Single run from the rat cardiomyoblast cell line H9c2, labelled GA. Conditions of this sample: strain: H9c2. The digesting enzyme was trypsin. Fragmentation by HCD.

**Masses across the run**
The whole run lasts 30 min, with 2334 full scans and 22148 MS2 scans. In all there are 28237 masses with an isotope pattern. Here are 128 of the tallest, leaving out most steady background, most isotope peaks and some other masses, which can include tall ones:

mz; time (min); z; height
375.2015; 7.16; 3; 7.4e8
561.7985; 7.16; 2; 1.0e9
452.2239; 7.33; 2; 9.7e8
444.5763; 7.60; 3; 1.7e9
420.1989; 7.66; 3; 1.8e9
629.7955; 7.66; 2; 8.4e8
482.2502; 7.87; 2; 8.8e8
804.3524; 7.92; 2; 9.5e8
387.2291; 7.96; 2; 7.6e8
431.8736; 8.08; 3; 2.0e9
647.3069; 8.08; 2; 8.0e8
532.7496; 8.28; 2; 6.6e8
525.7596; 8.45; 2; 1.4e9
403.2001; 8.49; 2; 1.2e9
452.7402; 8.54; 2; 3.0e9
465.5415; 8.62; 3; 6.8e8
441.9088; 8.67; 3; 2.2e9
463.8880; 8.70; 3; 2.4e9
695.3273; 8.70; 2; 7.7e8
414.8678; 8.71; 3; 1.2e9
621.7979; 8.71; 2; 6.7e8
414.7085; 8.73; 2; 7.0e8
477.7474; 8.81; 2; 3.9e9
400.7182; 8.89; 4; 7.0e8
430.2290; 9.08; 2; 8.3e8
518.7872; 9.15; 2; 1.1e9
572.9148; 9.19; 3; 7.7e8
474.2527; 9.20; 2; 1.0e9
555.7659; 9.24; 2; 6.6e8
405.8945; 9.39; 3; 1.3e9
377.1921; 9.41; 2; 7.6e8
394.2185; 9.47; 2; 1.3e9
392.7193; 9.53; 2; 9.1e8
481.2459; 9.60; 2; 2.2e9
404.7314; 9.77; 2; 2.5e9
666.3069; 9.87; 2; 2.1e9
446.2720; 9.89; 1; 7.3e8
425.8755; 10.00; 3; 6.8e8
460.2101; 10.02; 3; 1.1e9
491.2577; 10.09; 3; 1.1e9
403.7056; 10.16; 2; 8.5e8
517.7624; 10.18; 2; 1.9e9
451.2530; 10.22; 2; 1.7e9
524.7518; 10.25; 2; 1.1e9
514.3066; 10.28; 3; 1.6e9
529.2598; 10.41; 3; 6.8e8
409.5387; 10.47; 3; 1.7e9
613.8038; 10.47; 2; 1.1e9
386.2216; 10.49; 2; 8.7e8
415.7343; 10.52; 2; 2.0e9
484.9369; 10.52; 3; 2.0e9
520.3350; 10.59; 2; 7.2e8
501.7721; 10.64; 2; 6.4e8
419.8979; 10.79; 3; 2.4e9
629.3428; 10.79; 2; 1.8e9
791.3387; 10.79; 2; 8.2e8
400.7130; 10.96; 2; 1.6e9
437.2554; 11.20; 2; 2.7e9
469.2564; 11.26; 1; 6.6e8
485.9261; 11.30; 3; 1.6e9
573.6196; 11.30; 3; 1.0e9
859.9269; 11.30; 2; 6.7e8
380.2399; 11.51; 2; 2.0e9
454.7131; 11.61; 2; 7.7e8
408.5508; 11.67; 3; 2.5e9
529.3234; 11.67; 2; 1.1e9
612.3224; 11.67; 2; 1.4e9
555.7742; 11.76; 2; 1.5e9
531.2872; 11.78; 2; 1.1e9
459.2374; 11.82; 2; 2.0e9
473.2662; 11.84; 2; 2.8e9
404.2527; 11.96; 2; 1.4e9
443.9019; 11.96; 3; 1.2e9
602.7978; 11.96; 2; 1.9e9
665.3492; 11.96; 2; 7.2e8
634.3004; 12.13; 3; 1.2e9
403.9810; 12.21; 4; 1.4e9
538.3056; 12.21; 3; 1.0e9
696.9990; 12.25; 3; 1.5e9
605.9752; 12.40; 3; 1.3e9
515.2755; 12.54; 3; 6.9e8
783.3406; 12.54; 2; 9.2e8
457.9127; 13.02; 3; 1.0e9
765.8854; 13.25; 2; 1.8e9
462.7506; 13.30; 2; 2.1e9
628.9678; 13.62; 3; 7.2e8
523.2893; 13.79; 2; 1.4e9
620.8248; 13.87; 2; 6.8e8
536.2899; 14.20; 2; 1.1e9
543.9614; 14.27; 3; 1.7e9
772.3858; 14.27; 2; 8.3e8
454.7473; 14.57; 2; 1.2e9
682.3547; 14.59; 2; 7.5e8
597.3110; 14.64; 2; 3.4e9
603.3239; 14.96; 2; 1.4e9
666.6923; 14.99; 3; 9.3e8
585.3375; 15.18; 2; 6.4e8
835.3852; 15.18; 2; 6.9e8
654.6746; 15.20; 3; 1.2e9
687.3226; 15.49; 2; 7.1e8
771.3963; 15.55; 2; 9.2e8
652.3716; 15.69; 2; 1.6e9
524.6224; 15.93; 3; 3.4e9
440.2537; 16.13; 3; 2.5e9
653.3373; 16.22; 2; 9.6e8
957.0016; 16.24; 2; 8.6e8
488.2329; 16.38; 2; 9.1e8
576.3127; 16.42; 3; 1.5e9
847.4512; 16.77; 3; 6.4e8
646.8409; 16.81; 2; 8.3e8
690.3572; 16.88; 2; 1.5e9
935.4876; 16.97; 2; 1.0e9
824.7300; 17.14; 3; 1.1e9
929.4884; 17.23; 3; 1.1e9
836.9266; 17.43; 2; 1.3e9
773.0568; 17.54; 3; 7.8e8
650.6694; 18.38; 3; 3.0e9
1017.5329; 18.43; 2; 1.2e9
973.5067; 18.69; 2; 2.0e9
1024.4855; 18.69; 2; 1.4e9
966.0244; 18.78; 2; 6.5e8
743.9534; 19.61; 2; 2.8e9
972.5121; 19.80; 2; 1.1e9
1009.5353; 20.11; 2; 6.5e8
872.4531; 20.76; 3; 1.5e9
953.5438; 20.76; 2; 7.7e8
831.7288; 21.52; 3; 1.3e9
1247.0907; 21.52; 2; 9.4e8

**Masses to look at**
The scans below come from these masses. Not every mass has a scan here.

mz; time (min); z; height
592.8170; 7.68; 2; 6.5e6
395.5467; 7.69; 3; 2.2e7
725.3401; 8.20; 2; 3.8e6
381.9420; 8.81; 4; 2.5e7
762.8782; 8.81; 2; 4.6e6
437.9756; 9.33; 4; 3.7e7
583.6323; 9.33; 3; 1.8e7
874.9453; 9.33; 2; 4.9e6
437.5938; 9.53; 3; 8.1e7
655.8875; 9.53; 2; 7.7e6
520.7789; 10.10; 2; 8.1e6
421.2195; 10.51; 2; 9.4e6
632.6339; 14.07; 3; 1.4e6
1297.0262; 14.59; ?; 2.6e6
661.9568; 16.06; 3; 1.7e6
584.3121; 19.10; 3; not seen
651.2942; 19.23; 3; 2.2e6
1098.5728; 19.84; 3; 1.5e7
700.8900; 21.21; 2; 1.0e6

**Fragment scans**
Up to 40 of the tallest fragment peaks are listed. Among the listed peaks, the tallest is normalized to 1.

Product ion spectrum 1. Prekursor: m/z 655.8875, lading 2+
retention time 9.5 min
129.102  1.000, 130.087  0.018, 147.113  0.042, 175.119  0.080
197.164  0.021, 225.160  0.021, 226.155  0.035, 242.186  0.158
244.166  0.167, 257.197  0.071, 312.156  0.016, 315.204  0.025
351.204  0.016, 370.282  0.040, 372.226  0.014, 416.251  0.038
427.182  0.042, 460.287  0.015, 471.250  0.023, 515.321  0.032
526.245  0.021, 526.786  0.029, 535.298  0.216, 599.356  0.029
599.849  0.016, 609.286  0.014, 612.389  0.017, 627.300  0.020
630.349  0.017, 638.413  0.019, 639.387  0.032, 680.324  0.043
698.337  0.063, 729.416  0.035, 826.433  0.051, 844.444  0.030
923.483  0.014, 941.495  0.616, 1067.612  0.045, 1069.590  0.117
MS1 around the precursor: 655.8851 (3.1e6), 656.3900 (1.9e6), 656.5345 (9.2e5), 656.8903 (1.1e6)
Explained peaks:
147.113	y1 +K
244.166	y2 +P
315.204	y3 +A
416.251	y4 +T
515.321	y5 +V
630.349	y6 +D
729.416	y7 +V
844.444	y8 +D
941.495	y9 +P
471.250	y9^2
1069.590	y10 +K
535.298	y10^2
242.186	b2 +LK
370.282	b3 +K
1067.612	b10
129.102	y1-H2O
130.087	y1-NH3
226.155	y2-H2O
826.433	y8-H2O
923.483	y9-H2O
526.786	y10-NH3^2
225.160	b2-NH3
257.197	internal KK
312.156	internal PDV
427.182	internal PDVD
627.300	internal PDVDVT
Possible identities:
1. LKKPDVDVTAPK 0.99

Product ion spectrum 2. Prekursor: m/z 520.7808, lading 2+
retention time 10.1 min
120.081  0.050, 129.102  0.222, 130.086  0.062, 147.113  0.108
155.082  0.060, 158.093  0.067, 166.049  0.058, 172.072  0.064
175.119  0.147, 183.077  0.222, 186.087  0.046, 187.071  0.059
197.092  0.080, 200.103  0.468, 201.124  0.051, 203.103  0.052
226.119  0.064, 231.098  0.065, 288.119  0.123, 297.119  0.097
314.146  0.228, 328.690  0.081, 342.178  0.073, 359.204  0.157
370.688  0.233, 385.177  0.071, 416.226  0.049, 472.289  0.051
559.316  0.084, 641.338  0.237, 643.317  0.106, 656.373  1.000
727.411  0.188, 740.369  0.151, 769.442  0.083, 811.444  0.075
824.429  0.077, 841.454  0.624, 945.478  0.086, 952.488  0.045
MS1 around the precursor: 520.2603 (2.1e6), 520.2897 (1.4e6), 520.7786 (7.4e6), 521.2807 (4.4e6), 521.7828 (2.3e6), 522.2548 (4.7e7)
Explained peaks:
175.119	y1 +R
359.204	y3 +PS
472.289	y4 +L
559.316	y5 +S
656.373	y6 +P
328.690	y6^2
727.411	y7 +A
841.454	y8 +N
200.103	b2 +AQ
314.146	b3 +N
158.093	y1-NH3
342.178	y3-NH3
824.429	y8-NH3
952.488	y9-NH3
183.077	b2-NH3
297.119	b3-NH3
186.087	internal NA
201.124	internal SL
Possible identities:
1. AQNAPSLPSR 0.99

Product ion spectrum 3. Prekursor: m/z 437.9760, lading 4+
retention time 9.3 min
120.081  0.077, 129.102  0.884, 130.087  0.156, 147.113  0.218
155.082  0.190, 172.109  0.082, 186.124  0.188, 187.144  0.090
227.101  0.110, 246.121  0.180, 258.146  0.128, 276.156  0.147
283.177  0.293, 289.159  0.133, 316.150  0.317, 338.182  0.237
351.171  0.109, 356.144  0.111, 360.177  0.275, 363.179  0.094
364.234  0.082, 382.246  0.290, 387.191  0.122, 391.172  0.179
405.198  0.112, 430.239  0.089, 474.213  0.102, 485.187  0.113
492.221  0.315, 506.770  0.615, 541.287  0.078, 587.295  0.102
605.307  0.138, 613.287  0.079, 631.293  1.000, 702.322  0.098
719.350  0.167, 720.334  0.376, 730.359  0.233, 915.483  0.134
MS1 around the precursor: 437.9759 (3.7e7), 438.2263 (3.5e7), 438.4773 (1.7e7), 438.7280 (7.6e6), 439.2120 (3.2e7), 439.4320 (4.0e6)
Explained peaks:
147.113	y1 +K
276.156	y2 +E
405.198	y3 +E
631.293	y5 +PE
316.150	y5^2
730.359	y6 +V
915.483	y8 +GK
506.770	y9^2 +P
338.182	y9^3
129.102	y1-H2O
130.087	y1-NH3
258.146	y2-H2O
387.191	y3-H2O
613.287	y5-H2O
391.172	b4-NH3
492.221	b5-NH3
246.121	b5-H2O^2
605.307	b6-NH3
719.350	b7-H2O
720.334	b7-NH3
360.177	b7-H2O^2
172.109	a2
155.082	internal PG
186.124	internal GK
227.101	internal PE
283.177	internal PGK
356.144	internal PEE
382.246	internal PGKV
485.187	internal PEEE
Possible identities:
1. QAAHTLDPGKVPEEEK 0.90

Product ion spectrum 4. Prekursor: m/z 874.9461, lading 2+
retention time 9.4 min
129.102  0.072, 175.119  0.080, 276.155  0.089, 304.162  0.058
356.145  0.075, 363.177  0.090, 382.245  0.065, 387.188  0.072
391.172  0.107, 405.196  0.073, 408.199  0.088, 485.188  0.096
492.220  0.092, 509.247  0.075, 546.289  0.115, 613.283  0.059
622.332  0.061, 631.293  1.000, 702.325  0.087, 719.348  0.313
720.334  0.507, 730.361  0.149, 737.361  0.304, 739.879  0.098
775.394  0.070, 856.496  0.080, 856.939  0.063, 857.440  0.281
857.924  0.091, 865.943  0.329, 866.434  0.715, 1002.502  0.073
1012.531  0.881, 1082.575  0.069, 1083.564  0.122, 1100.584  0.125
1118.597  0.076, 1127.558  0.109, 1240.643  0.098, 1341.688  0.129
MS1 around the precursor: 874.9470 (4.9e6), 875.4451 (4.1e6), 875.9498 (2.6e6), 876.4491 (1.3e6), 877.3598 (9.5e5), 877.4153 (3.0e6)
Same neutral mass as scan 3, in a different charge state and at about the same time. Recurring here: scan 3's y2, y3, y5 and y6.
Explained peaks:
276.155	y2 +EK
405.196	y3 +E
631.293	y5 +PE
730.361	y6 +V
1012.531	y9 +PGK
1127.558	y10 +D
1240.643	y11 +L
1341.688	y12 +T
739.879	y13^2 +H
775.394	y14^2 +A
408.199	b4
509.247	b5 +T
622.332	b6 +L
737.361	b7 +D
1118.597	b11
129.102	y1-H2O
387.188	y3-H2O
613.283	y5-H2O
391.172	b4-NH3
492.220	b5-NH3
719.348	b7-H2O
720.334	b7-NH3
1002.502	b10-NH3
1100.584	b11-H2O
865.943	precursor-H2O^2
866.434	precursor-NH3^2
356.145	internal PEE
382.245	internal PGKV
485.188	internal PEEE
Possible identities:
1. QAAHTLDPGKVPEEEK 0.99

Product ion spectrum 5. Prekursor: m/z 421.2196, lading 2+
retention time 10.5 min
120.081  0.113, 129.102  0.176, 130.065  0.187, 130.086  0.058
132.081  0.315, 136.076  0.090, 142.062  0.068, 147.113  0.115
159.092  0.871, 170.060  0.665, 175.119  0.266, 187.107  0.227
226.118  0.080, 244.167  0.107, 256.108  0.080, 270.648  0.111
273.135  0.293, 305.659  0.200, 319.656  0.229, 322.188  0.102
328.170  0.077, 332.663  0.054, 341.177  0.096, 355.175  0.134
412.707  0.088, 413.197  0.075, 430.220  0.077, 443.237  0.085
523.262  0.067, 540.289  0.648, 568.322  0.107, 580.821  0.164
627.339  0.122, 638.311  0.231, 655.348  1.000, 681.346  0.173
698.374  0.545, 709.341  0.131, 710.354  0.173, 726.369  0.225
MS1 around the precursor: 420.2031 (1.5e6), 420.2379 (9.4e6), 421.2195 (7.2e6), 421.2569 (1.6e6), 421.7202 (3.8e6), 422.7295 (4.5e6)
Explained peaks:
187.107	y2 +AP
568.322	y5 +RPQ
655.348	y6 +S
430.220	b3 +WSR
328.170	b5^2 +PQ
726.369	b6 +A
256.108	b2-H2O
413.197	b3-NH3
638.311	b5-NH3
319.656	b5-NH3^2
709.341	b6-NH3
355.175	b6-NH3^2
698.374	a6
412.707	precursor-NH3^2
226.118	internal PQ
159.092	imm(W)
Possible identities:
1. WSRPQAP 0.98

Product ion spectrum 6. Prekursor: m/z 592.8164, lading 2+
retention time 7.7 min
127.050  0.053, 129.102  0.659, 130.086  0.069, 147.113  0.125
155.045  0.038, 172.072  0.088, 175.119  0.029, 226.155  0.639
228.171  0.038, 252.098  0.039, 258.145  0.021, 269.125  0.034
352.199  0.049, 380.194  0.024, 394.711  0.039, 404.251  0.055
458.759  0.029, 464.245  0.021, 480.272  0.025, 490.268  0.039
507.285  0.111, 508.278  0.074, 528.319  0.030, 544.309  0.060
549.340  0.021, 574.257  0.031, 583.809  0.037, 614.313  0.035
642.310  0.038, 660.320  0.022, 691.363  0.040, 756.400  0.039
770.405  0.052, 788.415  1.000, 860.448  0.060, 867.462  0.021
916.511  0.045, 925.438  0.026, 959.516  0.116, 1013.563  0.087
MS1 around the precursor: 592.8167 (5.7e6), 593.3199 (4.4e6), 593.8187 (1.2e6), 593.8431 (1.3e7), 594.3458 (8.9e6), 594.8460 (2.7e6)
Explained peaks:
147.113	y1 +K
404.251	y4 +SGL
691.363	y7 +GTE
788.415	y8 +P
394.711	y8^2
916.511	y9 +K
458.759	y9^2
1013.563	y10 +P
507.285	y10^2
172.072	b2 +GN
269.125	b3 +P
925.438	b10
129.102	y1-H2O
130.086	y1-NH3
770.405	y8-H2O
155.045	b2-NH3
252.098	b3-NH3
380.194	b4-NH3
583.809	precursor-H2O^2
226.155	internal PK
258.145	internal SGL
Possible identities:
1. GNPKPGTESGLK 0.99

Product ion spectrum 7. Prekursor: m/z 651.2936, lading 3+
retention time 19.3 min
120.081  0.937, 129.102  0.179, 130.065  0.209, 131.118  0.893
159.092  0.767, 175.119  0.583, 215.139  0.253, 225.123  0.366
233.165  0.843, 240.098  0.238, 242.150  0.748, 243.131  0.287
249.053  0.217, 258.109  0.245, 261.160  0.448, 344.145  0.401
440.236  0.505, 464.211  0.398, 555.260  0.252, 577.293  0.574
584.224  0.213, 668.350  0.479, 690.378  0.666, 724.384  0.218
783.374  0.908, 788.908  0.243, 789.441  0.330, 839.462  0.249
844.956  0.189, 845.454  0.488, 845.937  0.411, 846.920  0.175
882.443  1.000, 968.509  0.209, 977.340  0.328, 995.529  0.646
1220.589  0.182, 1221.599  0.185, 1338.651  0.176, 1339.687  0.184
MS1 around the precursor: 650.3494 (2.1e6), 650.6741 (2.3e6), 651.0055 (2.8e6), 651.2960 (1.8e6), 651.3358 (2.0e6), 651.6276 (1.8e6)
Explained peaks:
175.119	y1 +R
464.211	y4 +SSD
577.293	y5 +L
690.378	y6 +L
789.441	y7 +V
977.340	b8
120.081	imm(F)
159.092	imm(W)
Possible identities:
1. HEFMDMEGWVLLSSDR 0.90
Further peaks fit a co-eluting peptide: LQQELDDLLVDLDHQR [z=3] - b2 242.150, y3 440.236, y4 555.260, y5 668.350, y6 783.374, y7 882.443, y8 995.529

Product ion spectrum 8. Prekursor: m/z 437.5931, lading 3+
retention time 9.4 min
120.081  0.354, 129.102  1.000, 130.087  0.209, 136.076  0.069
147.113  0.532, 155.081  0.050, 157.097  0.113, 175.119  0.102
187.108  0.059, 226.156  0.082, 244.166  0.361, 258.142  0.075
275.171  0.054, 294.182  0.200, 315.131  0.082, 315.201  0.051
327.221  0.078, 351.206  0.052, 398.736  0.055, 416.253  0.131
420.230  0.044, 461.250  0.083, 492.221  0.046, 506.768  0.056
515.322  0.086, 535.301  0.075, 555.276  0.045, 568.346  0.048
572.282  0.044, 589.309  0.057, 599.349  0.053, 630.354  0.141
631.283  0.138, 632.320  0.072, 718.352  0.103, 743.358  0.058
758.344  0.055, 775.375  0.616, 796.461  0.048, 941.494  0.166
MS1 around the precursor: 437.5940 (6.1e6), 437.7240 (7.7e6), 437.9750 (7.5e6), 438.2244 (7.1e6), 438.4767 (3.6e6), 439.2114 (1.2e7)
The same neutral mass as scan 1, at another charge and at about the same time. Recurring here: that scan's y1, y2, y3, y4, y5, y6, y9 and y10^2.
Explained peaks:
147.113	y1 +K
244.166	y2 +P
315.201	y3 +A
416.253	y4 +T
515.322	y5 +V
630.354	y6 +D
941.494	y9 +PDV
535.301	y10^2 +K
599.349	y11^2 +K
796.461	b7
398.736	b7^2
129.102	y1-H2O
130.087	y1-NH3
226.156	y2-H2O
Possible identities:
1. LKKPDVDVTAPK 0.99

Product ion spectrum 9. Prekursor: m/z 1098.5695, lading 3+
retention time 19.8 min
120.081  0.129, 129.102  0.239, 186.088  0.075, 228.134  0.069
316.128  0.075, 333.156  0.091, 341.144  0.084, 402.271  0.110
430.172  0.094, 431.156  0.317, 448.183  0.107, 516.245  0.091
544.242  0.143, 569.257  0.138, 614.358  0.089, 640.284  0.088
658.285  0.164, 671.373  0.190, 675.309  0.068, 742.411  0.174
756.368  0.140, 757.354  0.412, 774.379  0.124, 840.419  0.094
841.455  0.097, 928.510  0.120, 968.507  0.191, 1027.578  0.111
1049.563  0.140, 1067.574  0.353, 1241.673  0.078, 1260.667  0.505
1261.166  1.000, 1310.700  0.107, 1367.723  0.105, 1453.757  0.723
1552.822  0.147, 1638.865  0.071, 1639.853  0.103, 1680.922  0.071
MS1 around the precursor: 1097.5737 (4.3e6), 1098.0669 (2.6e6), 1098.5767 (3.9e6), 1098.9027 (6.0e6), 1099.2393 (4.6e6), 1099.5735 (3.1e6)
Explained peaks:
402.271	y4
671.373	y7 +GPD
742.411	y8 +A
928.510	y10 +SV
1027.578	y11 +V
1241.673	y13 +VD
1453.757	y15 +PD
1552.822	y16 +V
1680.922	y17 +K
1260.667	y26^2
186.088	b2 +QG
333.156	b3 +F
448.183	b4 +D
675.309	b6 +LN
774.379	b7 +V
129.102	y1-H2O
316.128	b3-NH3
430.172	b4-H2O
431.156	b4-NH3
544.242	b5-NH3
658.285	b6-NH3
756.368	b7-H2O
757.354	b7-NH3
228.134	internal LN
341.144	internal PGGE
569.257	internal PGGEID
120.081	imm(F)
1261.166	y26^2 isotope
Possible identities:
1. QGFDLNVPGGEIDASLKVPDVDVSVAGPDAALK 0.90

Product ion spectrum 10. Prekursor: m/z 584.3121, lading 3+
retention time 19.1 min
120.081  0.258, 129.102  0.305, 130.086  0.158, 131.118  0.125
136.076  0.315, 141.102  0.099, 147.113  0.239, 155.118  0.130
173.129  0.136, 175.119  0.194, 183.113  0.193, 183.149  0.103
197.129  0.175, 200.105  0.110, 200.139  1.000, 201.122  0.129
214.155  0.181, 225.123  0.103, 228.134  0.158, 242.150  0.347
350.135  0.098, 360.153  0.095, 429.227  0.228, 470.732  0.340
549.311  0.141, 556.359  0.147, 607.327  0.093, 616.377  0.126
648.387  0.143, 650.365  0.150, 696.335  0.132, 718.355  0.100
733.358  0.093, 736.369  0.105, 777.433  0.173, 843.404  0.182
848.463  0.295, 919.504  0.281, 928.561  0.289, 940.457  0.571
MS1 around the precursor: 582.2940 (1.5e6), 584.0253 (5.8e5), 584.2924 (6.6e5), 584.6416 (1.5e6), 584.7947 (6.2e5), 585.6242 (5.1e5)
Explained peaks:
175.119	y1 +R
549.311	y4 +QFV
648.387	y5 +V
777.433	y6 +E
848.463	y7 +A
919.504	y8 +A
350.135	b3 +YDA
733.358	b7
242.150	internal VAA
120.081	imm(F)
136.076	imm(Y)
Possible identities:
1. YDALAAQVAAEVQFVR 0.99

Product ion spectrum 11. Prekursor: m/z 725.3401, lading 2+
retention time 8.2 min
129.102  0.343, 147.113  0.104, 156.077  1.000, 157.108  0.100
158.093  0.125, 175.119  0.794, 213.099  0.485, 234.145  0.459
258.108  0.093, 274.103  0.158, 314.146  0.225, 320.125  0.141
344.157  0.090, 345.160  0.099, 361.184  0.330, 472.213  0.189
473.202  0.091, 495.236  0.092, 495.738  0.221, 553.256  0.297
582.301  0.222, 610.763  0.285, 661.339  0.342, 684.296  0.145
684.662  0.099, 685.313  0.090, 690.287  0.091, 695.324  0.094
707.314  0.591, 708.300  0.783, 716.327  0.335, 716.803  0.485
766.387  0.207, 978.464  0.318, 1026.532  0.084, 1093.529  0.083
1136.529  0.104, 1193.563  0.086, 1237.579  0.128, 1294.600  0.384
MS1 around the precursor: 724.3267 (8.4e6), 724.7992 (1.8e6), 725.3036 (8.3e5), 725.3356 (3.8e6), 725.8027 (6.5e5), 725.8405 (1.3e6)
Explained peaks:
156.077	y1 +H
213.099	y2 +G
314.146	y3 +T
472.213	y5 +GT
684.296	y7 +PD
582.301	b6
766.387	b8 +PS
978.464	b10 +PD
1136.529	b12 +GT
1237.579	b13 +T
1294.600	b14 +G
661.339	b7-H2O
716.327	precursor-H2O^2
274.103	internal DGT
Possible identities:
1. RPGAAEPSPDGTTGH 0.90

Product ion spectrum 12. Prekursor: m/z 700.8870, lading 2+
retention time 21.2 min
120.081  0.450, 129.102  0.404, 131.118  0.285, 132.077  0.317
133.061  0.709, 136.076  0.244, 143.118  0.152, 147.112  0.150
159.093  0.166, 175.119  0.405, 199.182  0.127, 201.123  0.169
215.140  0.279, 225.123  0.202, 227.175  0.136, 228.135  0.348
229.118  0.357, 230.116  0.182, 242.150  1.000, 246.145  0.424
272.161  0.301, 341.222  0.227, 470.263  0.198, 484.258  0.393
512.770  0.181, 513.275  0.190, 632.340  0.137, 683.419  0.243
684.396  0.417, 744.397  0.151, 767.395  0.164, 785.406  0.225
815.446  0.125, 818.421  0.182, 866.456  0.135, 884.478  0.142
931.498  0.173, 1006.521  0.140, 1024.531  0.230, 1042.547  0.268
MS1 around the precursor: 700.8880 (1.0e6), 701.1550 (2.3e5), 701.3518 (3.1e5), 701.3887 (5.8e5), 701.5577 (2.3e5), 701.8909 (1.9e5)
Explained peaks:
133.061	y1 +N
246.145	y2 +L
818.421	y8
931.498	y9 +L
242.150	b2 +LQ
341.222	b3 +V
470.263	b4 +E
785.406	b7 +LDS
884.478	b8 +V
1042.547	b10 +TG
228.135	y2-H2O
229.118	y2-NH3
225.123	b2-NH3
767.395	b7-H2O
866.456	b8-H2O
1024.531	b10-H2O
199.182	internal LL-CO
201.123	internal VT
227.175	internal LL
272.161	internal TGL
Possible identities:
1. LQVELDSVTGLLN 0.99

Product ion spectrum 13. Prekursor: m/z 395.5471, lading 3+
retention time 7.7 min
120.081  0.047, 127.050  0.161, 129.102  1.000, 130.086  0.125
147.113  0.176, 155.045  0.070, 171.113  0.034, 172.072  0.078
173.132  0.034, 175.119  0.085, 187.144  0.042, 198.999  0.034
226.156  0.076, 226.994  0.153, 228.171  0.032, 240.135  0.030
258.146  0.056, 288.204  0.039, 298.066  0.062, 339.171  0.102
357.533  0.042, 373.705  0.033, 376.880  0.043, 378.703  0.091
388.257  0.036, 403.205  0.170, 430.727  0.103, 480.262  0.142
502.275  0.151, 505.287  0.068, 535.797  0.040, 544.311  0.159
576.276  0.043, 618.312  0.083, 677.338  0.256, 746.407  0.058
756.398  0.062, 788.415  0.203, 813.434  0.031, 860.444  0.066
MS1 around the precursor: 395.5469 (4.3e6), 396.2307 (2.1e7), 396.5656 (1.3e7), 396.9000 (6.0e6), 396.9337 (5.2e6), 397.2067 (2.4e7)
The same neutral mass as scan 6, in a different charge state and at about the same time. Recurring here: scan 6's b2, y1 and y8.
Explained peaks:
147.113	y1 +K
788.415	y8
172.072	b2 +GN
129.102	y1-H2O
130.086	y1-NH3
258.146	y5-H2O^2
155.045	b2-NH3
Possible identities:
1. GNPKPGTESGLK 0.90
Further peaks fit a co-eluting peptide: VKVNKDDIQK [z=3] - b2 228.171, y3 388.257, y5 618.312, y6 746.407, y7 860.444

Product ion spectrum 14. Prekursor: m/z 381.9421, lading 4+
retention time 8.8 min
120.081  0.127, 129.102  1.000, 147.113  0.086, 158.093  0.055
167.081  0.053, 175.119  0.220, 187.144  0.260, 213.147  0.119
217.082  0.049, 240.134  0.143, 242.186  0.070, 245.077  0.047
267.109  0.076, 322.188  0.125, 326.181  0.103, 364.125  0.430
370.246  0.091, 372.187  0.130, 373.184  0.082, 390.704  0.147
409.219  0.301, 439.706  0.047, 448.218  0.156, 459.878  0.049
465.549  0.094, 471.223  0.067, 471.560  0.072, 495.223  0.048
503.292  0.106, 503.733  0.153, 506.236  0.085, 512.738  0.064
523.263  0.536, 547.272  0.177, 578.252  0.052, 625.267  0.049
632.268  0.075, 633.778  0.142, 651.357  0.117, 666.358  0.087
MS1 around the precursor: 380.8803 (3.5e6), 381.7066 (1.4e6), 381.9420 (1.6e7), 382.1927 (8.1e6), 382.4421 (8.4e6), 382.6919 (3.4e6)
Explained peaks:
175.119	y1 +R
322.188	y2 +F
409.219	y3 +S
523.263	y4 +N
651.357	y5 +K
326.181	y5^2
390.704	y6^2 +E
448.218	y7^2 +D
512.738	y8^2 +E
471.223	y11^3 +KQM
242.186	b2 +LK
370.246	b3 +Q
373.184	b6^2 +MED
158.093	y1-NH3
506.236	y4-NH3
439.706	y7-NH3^2
503.733	y8-H2O^2
633.778	y10-NH3^2
217.082	internal ED-CO
245.077	internal ED
372.187	internal EKN
120.081	imm(F)
471.560	y11^3 isotope
Possible identities:
1. LKQMEDEKNSFR 0.99

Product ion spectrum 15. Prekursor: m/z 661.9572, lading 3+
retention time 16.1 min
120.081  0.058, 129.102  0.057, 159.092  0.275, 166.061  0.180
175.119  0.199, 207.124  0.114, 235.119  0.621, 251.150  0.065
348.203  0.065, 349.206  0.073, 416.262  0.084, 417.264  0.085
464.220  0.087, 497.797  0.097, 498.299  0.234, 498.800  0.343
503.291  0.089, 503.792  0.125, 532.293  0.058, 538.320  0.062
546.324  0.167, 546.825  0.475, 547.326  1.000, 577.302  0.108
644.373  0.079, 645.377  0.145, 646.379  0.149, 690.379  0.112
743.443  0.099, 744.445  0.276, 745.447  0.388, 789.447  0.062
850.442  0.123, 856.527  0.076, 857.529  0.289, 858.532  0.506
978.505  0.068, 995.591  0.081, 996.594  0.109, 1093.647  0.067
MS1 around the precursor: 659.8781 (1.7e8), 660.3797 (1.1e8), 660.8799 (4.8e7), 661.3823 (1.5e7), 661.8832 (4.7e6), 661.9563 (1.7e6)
Relative to scan 7, this peptide measures about 31.99 Da heavier. The peaks in common include scan 7's y1, y5, y6 and y7.
Explained peaks:
175.119	y1 +R
577.302	y5
690.379	y6 +L
789.447	y7 +V
120.081	imm(F)
159.092	imm(W)
Possible identities:
1. HEFM[Oxidation]DM[Oxidation]EGWVLLSSDR 0.90

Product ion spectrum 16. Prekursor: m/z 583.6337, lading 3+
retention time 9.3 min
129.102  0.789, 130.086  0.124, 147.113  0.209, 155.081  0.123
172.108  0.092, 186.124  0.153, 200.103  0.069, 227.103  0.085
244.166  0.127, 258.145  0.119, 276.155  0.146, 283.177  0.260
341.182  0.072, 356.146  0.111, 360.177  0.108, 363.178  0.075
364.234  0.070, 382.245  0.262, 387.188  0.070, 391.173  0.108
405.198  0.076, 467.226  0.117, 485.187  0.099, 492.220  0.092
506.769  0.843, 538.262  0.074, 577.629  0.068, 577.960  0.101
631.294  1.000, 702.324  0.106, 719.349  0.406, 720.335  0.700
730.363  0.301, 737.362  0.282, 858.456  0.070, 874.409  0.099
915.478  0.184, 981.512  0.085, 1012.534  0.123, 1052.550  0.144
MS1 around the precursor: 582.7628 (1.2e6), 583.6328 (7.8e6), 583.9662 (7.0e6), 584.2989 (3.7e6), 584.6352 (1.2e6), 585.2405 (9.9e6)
Same neutral mass as scan 4, in a different charge state and at about the same time. Recurring here: scan 4's b7, y2, y3, y5, y6 and y9.
Explained peaks:
147.113	y1 +K
276.155	y2 +E
405.198	y3 +E
631.294	y5 +PE
730.363	y6 +V
858.456	y7 +K
915.478	y8 +G
1012.534	y9 +P
506.769	y9^2
200.103	b2 +QA
737.362	b7
129.102	y1-H2O
130.086	y1-NH3
258.145	y2-H2O
387.188	y3-H2O
391.173	b4-NH3
492.220	b5-NH3
719.349	b7-H2O
720.335	b7-NH3
360.177	b7-H2O^2
874.409	b9-NH3
172.108	a2
577.629	precursor-H2O^3
577.960	precursor-NH3^3
155.081	internal PG
186.124	internal GK
227.103	internal PE
283.177	internal PGK
356.146	internal PEE
382.245	internal PGKV
467.226	internal HTLD
485.187	internal PEEE
Possible identities:
1. QAAHTLDPGKVPEEEK 0.99

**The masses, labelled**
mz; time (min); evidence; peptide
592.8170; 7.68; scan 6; GNPKPGTESGLK
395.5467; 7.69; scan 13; GNPKPGTESGLK
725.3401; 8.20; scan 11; RPGAAEPSPDGTTGH
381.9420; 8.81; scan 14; LKQMEDEKNSFR
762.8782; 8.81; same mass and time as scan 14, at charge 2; LKQMEDEKNSFR
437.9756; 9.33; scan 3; QAAHTLDPGKVPEEEK
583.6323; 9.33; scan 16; QAAHTLDPGKVPEEEK
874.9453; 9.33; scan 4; QAAHTLDPGKVPEEEK
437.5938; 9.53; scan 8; LKKPDVDVTAPK
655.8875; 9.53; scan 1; LKKPDVDVTAPK
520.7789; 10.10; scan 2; AQNAPSLPSR
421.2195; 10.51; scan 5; WSRPQAP
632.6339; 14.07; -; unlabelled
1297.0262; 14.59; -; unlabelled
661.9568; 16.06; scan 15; HEFM[Oxidation]DM[Oxidation]EGWVLLSSDR
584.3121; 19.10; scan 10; YDALAAQVAAEVQFVR
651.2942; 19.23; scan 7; HEFMDMEGWVLLSSDR
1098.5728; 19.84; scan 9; QGFDLNVPGGEIDASLKVPDVDVSVAGPDAALK
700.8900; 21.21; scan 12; LQVELDSVTGLLN